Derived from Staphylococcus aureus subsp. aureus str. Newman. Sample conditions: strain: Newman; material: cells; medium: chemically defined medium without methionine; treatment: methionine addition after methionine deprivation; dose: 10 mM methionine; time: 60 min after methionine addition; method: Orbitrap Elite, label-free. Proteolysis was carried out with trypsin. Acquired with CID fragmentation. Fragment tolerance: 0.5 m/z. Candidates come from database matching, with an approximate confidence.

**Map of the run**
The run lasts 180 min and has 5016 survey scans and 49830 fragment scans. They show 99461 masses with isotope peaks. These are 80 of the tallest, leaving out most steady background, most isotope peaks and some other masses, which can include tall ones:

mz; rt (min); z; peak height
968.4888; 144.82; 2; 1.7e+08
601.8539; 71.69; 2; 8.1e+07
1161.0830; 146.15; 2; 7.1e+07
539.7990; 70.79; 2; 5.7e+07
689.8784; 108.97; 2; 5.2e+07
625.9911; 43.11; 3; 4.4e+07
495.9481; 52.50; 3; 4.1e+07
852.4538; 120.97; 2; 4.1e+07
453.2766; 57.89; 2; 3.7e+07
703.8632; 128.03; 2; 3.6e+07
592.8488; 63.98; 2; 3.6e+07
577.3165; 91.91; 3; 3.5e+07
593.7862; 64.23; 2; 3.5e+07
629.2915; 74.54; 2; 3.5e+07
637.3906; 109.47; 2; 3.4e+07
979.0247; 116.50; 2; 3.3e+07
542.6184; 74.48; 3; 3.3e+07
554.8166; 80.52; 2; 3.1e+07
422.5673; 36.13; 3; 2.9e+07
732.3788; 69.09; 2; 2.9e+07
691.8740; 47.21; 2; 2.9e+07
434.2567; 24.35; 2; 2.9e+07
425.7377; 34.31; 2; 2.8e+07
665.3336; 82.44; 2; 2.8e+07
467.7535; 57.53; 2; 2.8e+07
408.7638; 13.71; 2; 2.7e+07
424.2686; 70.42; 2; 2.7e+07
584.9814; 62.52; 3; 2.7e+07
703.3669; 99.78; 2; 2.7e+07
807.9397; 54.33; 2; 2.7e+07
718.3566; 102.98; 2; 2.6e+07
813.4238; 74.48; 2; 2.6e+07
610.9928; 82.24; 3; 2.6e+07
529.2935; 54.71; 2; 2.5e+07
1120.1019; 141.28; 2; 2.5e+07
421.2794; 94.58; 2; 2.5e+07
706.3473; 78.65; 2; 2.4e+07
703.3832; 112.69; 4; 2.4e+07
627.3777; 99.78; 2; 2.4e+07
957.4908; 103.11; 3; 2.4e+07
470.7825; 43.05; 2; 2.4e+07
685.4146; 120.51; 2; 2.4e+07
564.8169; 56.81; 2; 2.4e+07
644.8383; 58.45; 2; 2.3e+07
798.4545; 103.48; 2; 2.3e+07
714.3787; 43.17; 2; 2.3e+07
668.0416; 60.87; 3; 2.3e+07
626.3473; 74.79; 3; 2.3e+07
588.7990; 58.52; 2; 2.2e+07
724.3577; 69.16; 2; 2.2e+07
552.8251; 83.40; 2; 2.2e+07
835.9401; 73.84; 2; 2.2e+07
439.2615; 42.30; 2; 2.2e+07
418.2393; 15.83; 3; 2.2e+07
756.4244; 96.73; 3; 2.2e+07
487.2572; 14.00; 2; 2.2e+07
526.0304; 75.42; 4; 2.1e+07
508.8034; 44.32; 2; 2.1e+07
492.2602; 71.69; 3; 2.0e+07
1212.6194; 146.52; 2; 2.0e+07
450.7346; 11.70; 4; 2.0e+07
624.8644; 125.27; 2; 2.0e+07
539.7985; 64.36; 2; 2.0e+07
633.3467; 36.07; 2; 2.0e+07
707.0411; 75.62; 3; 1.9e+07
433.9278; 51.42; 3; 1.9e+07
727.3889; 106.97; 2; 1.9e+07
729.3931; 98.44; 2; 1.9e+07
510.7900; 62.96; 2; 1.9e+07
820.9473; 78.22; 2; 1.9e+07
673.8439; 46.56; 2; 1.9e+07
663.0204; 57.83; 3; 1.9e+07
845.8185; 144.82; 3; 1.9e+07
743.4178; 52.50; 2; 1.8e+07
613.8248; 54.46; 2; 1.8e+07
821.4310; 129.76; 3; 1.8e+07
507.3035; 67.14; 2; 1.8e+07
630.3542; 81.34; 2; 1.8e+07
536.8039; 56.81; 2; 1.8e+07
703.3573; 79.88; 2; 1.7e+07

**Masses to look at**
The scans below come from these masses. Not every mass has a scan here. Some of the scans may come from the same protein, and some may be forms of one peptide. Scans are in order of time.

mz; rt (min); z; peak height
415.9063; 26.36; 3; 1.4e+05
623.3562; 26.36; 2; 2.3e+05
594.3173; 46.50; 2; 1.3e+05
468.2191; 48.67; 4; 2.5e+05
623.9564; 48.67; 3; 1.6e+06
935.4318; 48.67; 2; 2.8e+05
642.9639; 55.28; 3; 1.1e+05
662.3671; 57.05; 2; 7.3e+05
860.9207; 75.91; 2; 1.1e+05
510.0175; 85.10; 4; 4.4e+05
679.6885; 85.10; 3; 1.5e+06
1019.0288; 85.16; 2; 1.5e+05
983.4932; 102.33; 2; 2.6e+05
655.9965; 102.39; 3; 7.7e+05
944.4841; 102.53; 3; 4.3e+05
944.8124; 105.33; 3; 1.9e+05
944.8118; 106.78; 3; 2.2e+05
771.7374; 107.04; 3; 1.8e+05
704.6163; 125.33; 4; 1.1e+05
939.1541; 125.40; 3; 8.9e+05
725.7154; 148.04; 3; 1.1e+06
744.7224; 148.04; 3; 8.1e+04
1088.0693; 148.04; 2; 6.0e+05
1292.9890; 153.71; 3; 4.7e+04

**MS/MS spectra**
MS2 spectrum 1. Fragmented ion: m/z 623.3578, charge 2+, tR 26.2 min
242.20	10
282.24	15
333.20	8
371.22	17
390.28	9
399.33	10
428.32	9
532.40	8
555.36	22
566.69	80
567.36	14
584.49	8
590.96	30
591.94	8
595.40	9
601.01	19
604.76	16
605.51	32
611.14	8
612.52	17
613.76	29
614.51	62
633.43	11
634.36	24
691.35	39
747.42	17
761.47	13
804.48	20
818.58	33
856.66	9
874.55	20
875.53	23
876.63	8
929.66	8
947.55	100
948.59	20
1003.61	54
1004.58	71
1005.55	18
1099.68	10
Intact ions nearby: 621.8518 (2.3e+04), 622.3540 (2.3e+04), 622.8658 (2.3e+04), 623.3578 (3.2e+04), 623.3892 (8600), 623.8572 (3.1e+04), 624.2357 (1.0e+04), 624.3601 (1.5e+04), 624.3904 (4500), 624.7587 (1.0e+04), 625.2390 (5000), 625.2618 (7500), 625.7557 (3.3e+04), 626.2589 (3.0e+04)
Leading candidate: IKEAISTIGE(cam)K
Reliability: 0.85
Close rivals: nothing close
Fragment matches: b2 (242.20), y2 (333.20), b3 (371.22), y3 (390.28), b5 (555.36), y10++ (566.69), precursor-H2O++ (614.51), y6 (691.35), y7 (804.48), b8 (856.66), y8 (875.53), y8 M+1 (876.63), y9 (1004.58), y9 M+1 (1005.55), b10 (1099.68)

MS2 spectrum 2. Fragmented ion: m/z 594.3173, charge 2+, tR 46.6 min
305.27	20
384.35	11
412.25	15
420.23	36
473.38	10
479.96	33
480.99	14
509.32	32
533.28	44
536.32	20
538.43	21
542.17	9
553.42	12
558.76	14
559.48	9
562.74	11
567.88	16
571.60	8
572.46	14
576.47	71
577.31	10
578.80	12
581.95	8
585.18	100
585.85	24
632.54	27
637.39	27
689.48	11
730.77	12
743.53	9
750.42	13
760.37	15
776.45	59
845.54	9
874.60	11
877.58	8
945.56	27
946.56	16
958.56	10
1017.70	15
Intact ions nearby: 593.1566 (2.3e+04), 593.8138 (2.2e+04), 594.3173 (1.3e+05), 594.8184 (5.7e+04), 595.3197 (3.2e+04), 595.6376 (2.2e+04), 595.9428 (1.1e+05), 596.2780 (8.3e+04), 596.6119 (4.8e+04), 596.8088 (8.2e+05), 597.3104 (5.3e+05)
Leading candidate: EIANQVLDTK(cam)
Reliability: 0.40
Close rivals: EIANQVLD(cam)TK (confidence 0.30)
The fragments leave the site open.
Fragment matches for the leading candidate: y2 (305.27), y3 (420.23), y8++ (473.38), y4 (533.28), b5-H2O (538.43), precursor-H2O++ (585.18), y5 (632.54), b6-H2O (637.39), b7-H2O (750.42), y6 (760.37), y7 (874.60), y8 (945.56), y8 M+1 (946.56)

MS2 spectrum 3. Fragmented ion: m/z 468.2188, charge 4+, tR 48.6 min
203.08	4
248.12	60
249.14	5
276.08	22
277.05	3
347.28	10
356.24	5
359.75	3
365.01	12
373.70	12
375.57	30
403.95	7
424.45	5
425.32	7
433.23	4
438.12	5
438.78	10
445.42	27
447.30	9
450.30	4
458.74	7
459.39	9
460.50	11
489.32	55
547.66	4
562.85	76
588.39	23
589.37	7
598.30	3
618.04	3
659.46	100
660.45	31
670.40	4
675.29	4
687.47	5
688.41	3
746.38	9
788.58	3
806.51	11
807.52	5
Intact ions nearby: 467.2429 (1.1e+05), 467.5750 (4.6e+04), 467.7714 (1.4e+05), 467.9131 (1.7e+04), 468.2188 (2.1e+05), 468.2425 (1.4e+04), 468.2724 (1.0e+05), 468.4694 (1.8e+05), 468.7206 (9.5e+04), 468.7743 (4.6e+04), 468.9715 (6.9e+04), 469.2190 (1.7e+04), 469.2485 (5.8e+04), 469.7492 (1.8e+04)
Leading candidate: TKTDNDAFGAYLHM(ox)GGR
Reliability: 0.90
Close rivals: nothing close
Fragment matches: b7++ (373.70), y10+++ (375.57), y7++ (425.32), b8++ (447.30), y8++ (460.50), y9++ (489.32), y10++ (562.85), y11++ (598.30), b6 (675.29), b7 (746.38)

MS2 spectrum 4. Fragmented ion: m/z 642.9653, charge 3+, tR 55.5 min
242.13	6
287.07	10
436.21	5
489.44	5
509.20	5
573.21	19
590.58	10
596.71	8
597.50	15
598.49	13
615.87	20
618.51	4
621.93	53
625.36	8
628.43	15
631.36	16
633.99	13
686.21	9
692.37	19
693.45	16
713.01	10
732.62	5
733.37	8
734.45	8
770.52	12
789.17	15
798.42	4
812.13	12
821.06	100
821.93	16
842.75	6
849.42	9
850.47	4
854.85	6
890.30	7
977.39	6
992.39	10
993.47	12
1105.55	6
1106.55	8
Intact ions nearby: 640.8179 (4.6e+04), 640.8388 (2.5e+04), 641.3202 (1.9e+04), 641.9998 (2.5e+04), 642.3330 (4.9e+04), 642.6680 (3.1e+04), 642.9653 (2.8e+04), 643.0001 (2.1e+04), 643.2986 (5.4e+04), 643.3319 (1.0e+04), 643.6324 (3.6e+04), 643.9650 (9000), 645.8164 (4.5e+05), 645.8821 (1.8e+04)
Leading candidate: (cam)-TKTDNDAFGAYLHM(ox)GGR
Reliability: 0.50
Close rivals: TK(cam)TDNDAFGAYLHM(ox)GGR (confidence 0.25)
The fragments leave the site open.
Fragment matches for the leading candidate: b2 (287.07), y4 (436.21), y9++ (489.44), y5 (573.21), y16+++ (590.58), y6 (686.21), y13++ (713.01), y14++ (770.52), y15++ (821.06), y7 (849.42), y7 M+1 (850.47), y9 (977.39)

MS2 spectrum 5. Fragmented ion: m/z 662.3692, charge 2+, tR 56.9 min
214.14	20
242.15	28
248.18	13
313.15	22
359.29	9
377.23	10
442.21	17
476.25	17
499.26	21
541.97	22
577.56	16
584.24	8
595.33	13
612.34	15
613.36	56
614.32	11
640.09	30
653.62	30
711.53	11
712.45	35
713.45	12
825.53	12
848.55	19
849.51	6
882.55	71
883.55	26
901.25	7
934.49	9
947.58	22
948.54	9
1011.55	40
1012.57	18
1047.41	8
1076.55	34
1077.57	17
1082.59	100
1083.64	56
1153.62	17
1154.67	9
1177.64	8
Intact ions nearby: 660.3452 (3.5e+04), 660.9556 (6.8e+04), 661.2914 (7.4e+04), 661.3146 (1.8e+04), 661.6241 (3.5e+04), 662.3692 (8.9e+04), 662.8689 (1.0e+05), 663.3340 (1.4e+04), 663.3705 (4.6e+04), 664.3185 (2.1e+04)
Leading candidate: (cam)-IAAEGLVHVETK
Reliability: 0.90
Close rivals: nothing close
Fragment matches: a2 (214.14), b2 (242.15), y2 (248.18), b3 (313.15), y3-H2O (359.29), y3 (377.23), b4 (442.21), y4 (476.25), b5 (499.26), y10++ (541.97), y11++ (577.56), y5-H2O (595.33), b6 (612.34), y5 (613.36), y5 M+1 (614.32), precursor-H2O++ (653.62), b7 (711.53), y6 (712.45), y6 M+1 (713.45), y7 (825.53), b8 (848.55), b8 M+1 (849.51), y8 (882.55), y8 M+1 (883.55), b9 (947.58), b9 M+1 (948.54), y9 (1011.55), y9 M+1 (1012.57), b10 (1076.55), b10 M+1 (1077.57), y10 (1082.59), y10 M+1 (1083.64), y11 (1153.62), y11 M+1 (1154.67), b11 (1177.64)

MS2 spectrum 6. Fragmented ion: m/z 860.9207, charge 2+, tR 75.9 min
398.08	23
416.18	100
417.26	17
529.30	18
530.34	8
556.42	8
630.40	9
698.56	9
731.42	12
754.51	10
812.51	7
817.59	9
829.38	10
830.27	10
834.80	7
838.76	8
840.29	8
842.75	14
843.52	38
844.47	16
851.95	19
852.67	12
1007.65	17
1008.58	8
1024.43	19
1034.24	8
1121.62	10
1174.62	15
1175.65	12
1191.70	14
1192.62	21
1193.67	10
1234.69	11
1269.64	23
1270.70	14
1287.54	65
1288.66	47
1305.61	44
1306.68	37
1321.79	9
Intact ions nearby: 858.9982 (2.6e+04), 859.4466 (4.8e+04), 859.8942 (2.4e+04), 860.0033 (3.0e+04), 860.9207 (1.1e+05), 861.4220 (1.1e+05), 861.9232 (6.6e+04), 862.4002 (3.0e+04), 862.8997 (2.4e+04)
Leading candidate: AETVEALM(ox)ETTLPN(deam)GK
Reliability: 0.60
Close rivals: nothing close
Fragment matches: y4-H2O (398.08), y4 (416.18), y4 M+1 (417.26), y5 (529.30), y6 (630.40), y7 (731.42), b8-H2O or y8-NH3 (843.52), precursor-H2O++ (851.95), y9 (1007.65), y9 M+1 (1008.58), b11-H2O or y11-NH3 (1174.62), y11 (1191.70), b11 (1192.62), b11 M+1 (1193.67), b12-H2O (1287.54), b12-H2O M+1 (1288.66), b12 (1305.61), b12 M+1 (1306.68)

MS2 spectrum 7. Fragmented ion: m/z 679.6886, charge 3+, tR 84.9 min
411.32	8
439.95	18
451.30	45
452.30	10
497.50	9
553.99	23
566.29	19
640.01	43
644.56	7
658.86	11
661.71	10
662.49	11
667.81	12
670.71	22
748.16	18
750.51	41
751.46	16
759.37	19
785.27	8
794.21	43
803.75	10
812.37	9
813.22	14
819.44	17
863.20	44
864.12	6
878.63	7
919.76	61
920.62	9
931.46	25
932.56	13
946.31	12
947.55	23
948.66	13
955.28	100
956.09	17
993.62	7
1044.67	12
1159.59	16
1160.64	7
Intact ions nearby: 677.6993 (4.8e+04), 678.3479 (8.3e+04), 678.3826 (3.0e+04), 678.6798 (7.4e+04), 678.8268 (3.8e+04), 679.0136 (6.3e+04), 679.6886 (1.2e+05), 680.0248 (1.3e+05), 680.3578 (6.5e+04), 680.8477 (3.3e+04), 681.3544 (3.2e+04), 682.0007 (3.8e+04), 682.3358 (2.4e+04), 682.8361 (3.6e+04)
Leading candidate: KALTETDGDIDKAIDYLR
Reliability: 0.99
Close rivals: nothing close
Fragment matches: y7++ (439.95), y3 (451.30), y3 M+1 (452.30), y8++ (497.50), y9++ (553.99), y4 (566.29), y11++ (640.01), y13++ (748.16), y6 (750.51), y6 M+1 (751.46), b7 (759.37), b15++ (794.21), y14++ (812.37), y15++ (863.20), y7 (878.63), y16++ (919.76), b9 (931.46), b9 M+1 (932.56), y17++ (955.28), y8 (993.62), b10 (1044.67), b11 (1159.59), b11 M+1 (1160.64)

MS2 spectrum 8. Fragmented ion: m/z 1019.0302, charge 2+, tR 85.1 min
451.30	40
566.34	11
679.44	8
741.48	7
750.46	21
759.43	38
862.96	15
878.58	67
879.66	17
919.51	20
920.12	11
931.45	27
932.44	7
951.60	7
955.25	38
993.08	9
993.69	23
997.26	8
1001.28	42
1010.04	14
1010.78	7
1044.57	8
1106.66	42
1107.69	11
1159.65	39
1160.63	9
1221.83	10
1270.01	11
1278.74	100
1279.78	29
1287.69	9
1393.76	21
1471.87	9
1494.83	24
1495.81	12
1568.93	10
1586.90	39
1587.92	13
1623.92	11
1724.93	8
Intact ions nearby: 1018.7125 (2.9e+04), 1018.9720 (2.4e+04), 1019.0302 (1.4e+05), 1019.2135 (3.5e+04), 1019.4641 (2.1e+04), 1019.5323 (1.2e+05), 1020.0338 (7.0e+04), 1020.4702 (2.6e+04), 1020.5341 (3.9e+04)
Same neutral mass as scan 7, at another charge and at about the same time. Recurring here: that scan's y3, y4, y6, y7, y8, y15++, y16++ and y17++.
Leading candidate: KALTETDGDIDKAIDYLR
Reliability: 0.99
Close rivals: nothing close
Fragment matches: y3 (451.30), y4 (566.34), y5 (679.44), b7-H2O (741.48), y6 (750.46), b7 (759.43), y15++ (862.96), y7 (878.58), y7 M+1 (879.66), y16++ (919.51), b9 (931.45), b9 M+1 (932.44), y17++ (955.25), y8 (993.69), precursor-H2O++ (1010.04), b10 (1044.57), y9 (1106.66), y9 M+1 (1107.69), b11 (1159.65), b11 M+1 (1160.63), y10 (1221.83), y11 (1278.74), y11 M+1 (1279.78), b12 (1287.69), y12 (1393.76), b14 (1471.87), y13 (1494.83), y13 M+1 (1495.81), b15-H2O (1568.93), b15 (1586.90), b15 M+1 (1587.92), y14 (1623.92), y15 (1724.93)

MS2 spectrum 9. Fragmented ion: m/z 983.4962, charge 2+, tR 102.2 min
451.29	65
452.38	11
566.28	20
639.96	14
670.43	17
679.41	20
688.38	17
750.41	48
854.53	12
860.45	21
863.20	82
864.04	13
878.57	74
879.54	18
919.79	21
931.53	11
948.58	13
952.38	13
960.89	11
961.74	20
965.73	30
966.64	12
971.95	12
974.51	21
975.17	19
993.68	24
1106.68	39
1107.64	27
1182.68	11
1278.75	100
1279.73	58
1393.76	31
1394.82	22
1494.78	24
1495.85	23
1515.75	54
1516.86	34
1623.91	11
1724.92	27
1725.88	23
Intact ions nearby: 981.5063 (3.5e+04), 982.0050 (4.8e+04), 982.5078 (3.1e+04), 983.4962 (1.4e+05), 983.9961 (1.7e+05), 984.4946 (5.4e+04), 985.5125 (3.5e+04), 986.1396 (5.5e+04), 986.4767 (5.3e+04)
Compared with scan 7, the neutral mass is about 71.07 Da lighter. Shared peaks include that scan's y3, y4, y6, y7, y8, y11++, y15++ and y16++. Moved by the same mass: scan 7's b7 to 688.38 (b6 here), b9 to 860.45 (b8 here).
Leading candidate: (cam)-ALTETDGDIDKAIDYLR
Reliability: 0.85
Close rivals: nothing close
Fragment matches: y3 (451.29), y3 M+1 (452.38), y4 (566.28), y11++ (639.96), b6-H2O (670.43), y5 (679.41), b6 (688.38), y6 (750.41), b8 (860.45), y15++ (863.20), y7 (878.57), y7 M+1 (879.54), y16++ (919.79), precursor-H2O++ (974.51), y8 (993.68), y9 (1106.68), y9 M+1 (1107.64), y11 (1278.75), y11 M+1 (1279.73), y12 (1393.76), y12 M+1 (1394.82), y13 (1494.78), y13 M+1 (1495.85), b14 (1515.75), b14 M+1 (1516.86), y14 (1623.91), y15 (1724.92), y15 M+1 (1725.88)

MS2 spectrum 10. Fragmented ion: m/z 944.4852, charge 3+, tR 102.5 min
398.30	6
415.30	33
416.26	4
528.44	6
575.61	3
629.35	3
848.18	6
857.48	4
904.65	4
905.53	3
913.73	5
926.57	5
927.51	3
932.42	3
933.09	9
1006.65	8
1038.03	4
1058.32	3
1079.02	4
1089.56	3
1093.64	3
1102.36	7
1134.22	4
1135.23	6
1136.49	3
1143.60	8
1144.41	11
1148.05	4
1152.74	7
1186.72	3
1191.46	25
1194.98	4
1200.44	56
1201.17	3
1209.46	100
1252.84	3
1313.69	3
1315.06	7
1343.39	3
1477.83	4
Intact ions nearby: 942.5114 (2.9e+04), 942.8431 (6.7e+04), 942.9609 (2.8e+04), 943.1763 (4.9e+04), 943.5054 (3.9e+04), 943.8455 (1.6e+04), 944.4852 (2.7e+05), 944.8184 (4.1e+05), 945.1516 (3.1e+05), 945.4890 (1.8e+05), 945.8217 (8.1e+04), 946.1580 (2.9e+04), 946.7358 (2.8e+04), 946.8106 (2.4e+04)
Leading candidate: EIANQVLDTKAETVEALM(ox)ETTLPNGK
Reliability: 0.60
Close rivals: nothing close
Fragment matches: y4-NH3 (398.30), y4 (415.30), y4 M+1 (416.26), y5 (528.44), y6 (629.35), b16-H2O++ (848.18), b17-H2O++ (904.65), b17++ (913.73), y9 (1006.65), b20++ (1102.36), b21++ (1152.74), b22-H2O++ (1200.44), b22++ (1209.46), b24++ (1315.06)

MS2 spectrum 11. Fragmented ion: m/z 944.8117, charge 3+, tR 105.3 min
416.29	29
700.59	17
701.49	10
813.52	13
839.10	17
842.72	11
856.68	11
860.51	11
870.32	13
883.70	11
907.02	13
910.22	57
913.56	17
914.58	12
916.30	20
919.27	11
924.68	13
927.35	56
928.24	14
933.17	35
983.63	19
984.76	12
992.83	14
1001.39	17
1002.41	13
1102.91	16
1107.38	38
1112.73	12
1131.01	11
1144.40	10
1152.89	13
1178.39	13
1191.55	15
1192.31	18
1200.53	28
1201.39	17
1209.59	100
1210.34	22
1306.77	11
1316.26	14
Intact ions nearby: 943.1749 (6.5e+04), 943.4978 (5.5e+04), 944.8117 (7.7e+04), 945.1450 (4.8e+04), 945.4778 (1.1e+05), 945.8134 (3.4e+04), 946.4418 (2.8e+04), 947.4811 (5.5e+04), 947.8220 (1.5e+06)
Leading candidate: EIANQVLDTKAETVEALM(ox)ETTLPN(deam)GK
Reliability: 0.70
Close rivals: nothing close
Fragment matches: y4 (416.29), y8 (860.51), b17++ (913.56), b10 (1112.73), b21++ (1152.89), y11 (1191.55), b22++ (1209.59)

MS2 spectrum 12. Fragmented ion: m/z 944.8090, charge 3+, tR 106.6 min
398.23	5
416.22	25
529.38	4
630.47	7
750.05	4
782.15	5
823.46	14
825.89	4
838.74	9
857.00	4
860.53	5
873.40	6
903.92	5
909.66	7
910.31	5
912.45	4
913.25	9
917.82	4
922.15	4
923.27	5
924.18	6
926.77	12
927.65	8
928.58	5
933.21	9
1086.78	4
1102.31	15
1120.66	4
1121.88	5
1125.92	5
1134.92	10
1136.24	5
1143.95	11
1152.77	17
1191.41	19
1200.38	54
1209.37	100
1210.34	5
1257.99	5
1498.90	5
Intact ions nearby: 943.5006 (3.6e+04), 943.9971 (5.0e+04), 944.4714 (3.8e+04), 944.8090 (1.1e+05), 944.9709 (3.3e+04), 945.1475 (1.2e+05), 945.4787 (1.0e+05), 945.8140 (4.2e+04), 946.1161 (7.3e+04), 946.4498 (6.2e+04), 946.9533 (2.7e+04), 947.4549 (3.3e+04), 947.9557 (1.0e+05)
Leading candidate: EIANQVLDTKAETVEALM(ox)ETTLPN(deam)GK
Reliability: 0.80
Close rivals: nothing close
Fragment matches: y4-H2O (398.23), y4 (416.22), y5 (529.38), y6 (630.47), b16++ (857.00), y8 (860.53), b17++ (913.25), b20++ (1102.31), y10 (1120.66), b21-H2O++ or b21-NH3++ (1143.95), b21++ (1152.77), y11 (1191.41), b22-H2O++ (1200.38), b22++ (1209.37), b23++ (1257.99)

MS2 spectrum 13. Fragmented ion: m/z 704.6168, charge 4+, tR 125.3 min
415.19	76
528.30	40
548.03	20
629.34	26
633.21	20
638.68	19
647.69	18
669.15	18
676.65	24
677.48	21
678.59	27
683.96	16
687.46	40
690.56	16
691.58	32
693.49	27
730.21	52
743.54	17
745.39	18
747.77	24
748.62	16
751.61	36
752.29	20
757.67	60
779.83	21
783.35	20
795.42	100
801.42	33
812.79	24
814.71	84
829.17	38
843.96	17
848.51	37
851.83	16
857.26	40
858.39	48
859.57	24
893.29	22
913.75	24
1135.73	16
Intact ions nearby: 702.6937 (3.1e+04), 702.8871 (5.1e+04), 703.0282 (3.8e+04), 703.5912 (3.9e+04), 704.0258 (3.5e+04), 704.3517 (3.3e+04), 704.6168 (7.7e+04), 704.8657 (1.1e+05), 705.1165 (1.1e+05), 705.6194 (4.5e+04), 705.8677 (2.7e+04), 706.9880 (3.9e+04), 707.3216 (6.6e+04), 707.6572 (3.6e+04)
Leading candidate: EIANQVLDTKAETVEALMETTLPNGK
Reliability: 0.90
Close rivals: nothing close
Fragment matches: y4 (415.19), y5 (528.30), y6 (629.34), y7 (730.21), y14-H2O++ (743.54), y14++ (752.29), b16++ (857.26), y24+++ (858.39), b17++ (913.75), b21-H2O++ (1135.73)

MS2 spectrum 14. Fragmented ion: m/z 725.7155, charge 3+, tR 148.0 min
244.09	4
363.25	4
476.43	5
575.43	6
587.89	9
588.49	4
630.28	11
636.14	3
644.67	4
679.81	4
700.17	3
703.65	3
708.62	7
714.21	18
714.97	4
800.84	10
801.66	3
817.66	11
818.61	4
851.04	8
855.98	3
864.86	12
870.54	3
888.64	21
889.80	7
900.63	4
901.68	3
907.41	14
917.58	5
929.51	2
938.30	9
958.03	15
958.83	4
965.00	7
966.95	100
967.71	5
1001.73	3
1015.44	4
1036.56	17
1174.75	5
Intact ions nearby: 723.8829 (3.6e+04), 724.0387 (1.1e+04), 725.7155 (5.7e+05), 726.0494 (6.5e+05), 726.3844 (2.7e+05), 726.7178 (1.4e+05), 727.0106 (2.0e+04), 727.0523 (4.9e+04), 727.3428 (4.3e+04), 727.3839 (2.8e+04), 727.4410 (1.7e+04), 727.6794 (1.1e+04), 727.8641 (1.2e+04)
Leading candidate: NEGFQELVKEIANQVLDTK
Reliability: 0.99
Close rivals: nothing close
Fragment matches: b2 (244.09), y3 (363.25), y4 (476.43), y5 (575.43), b10++ (587.89), y11++ (630.28), b11++ (644.67), y6 (703.65), y14++ (800.84), y7 (817.66), y15++ (864.86), y8-H2O (870.54), y8 (888.64), y8 M+1 (889.80), b8-NH3 (900.63), b16++ (907.41), b8 (917.58), y16++ (938.30), y17++ (966.95), y9 (1001.73), b18++ (1015.44), b10 (1174.75)

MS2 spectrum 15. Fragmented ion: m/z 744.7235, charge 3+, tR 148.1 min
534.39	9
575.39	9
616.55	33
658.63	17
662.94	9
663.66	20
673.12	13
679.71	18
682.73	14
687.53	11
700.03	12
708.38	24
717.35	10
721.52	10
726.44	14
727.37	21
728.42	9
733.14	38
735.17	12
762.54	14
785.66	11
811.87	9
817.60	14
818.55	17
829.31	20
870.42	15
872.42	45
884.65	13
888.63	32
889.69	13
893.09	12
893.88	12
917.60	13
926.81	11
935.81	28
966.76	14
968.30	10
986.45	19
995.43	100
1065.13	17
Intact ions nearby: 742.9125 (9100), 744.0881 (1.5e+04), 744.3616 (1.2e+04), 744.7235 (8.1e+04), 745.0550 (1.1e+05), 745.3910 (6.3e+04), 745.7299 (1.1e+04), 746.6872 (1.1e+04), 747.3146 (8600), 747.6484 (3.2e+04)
Leading candidate: NEGFQELVK(cam)EIANQVLDTK
Reliability: 0.35
Close rivals: NEGFQELVKE(cam)IANQVLDTK (confidence 0.15); (cam)-NEGFQELVKEIANQVLDTK (confidence 0.10); NEGFQE(cam)LVKEIANQVLDTK (confidence 0.10)
The fragments leave the site open.
Fragment matches for the leading candidate: y5 (575.39), b10++ (616.55), y11++ (658.63), b11++ (673.12), y12++ or b12++ (708.38), y7 (817.60), b7 (818.55), y14++ (829.31), y8 (888.63), y8 M+1 (889.69), y15++ (893.09), b8 (917.60), b16++ (935.81), y16++ (966.76), y17++ (995.43)

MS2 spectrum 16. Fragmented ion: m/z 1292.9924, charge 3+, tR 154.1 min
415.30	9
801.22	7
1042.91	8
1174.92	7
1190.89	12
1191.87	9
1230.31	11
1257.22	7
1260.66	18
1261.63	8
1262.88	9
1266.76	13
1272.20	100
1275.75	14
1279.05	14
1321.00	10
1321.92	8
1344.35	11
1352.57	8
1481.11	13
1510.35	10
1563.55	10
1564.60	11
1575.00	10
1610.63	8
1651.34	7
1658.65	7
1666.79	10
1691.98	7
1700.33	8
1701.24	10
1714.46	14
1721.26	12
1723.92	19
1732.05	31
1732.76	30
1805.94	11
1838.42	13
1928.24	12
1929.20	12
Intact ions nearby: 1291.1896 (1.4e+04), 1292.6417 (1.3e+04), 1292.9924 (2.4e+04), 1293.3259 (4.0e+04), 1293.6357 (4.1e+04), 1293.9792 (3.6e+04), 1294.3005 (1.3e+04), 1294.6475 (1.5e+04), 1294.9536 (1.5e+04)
Leading candidate: NEGFQELVKEIANQVLDTKAETVEALM(ox)ETTLPNGK at M+1
Reliability: 0.15
Close rivals: NEGFQELVKEIAN(deam)QVLDTKAETVEALM(ox)ETTLPNGK (confidence 0.10); NEGFQELVKEIANQVLDTKAETVEALM(ox)ETTLPN(deam)GK (confidence 0.10); NEGFQELVKEIANQ(deam)VLDTKAETVEALM(ox)ETTLPNGK (confidence 0.10)
Fragment matches for the leading candidate: y4 (415.30), y11 (1190.89), y11 M+1 (1191.87), b23++ (1279.05), y30++ (1651.34)

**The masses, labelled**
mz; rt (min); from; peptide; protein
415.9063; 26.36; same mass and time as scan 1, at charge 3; IKEAISTIGE(cam)K; tsf
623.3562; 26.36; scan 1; IKEAISTIGE(cam)K; tsf
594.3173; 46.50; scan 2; EIANQVLDTK(cam) (only a guess); tsf, if the peptide is right
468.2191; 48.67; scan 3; TKTDNDAFGAYLHM(ox)GGR; tsf
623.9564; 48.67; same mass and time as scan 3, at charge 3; TKTDNDAFGAYLHM(ox)GGR; tsf
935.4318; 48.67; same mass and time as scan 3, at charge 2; TKTDNDAFGAYLHM(ox)GGR; tsf
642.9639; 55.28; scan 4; (cam)-TKTDNDAFGAYLHM(ox)GGR (only a guess); tsf, if the peptide is right
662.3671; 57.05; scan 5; (cam)-IAAEGLVHVETK; tsf
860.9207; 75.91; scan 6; AETVEALM(ox)ETTLPN(deam)GK (uncertain); tsf, if the peptide is right
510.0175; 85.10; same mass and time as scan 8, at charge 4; KALTETDGDIDKAIDYLR; tsf
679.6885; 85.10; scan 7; KALTETDGDIDKAIDYLR; tsf
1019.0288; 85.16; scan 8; KALTETDGDIDKAIDYLR; tsf
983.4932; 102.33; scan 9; (cam)-ALTETDGDIDKAIDYLR; tsf
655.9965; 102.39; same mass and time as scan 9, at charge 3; (cam)-ALTETDGDIDKAIDYLR; tsf
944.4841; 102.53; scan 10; EIANQVLDTKAETVEALM(ox)ETTLPNGK (uncertain); tsf, if the peptide is right
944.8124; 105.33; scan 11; EIANQVLDTKAETVEALM(ox)ETTLPN(deam)GK (uncertain); tsf, if the peptide is right
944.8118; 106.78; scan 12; EIANQVLDTKAETVEALM(ox)ETTLPN(deam)GK (uncertain); tsf, if the peptide is right
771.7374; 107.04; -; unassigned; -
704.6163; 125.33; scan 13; EIANQVLDTKAETVEALMETTLPNGK; tsf
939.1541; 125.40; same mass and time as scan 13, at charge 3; EIANQVLDTKAETVEALMETTLPNGK; tsf
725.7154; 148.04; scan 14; NEGFQELVKEIANQVLDTK; tsf
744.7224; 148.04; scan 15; NEGFQELVK(cam)EIANQVLDTK (only a guess); tsf, if the peptide is right
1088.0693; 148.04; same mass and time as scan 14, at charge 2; NEGFQELVKEIANQVLDTK; tsf
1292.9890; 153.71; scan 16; NEGFQELVKEIANQVLDTKAETVEALM(ox)ETTLPNGK at M+1 (only a guess); tsf, if the peptide is right

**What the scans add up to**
- Scans 1, 3, 5, 7, 8, 9, 13 and 14: 7 peptides of Elongation factor Ts (tsf, P64054). These scans cover residues 25-42, 56-67, 86-120, 126-136 and 146-162 of its 293 residues. Scans 2, 4, 6, 10, 11, 12, 15 and 16 may belong here too.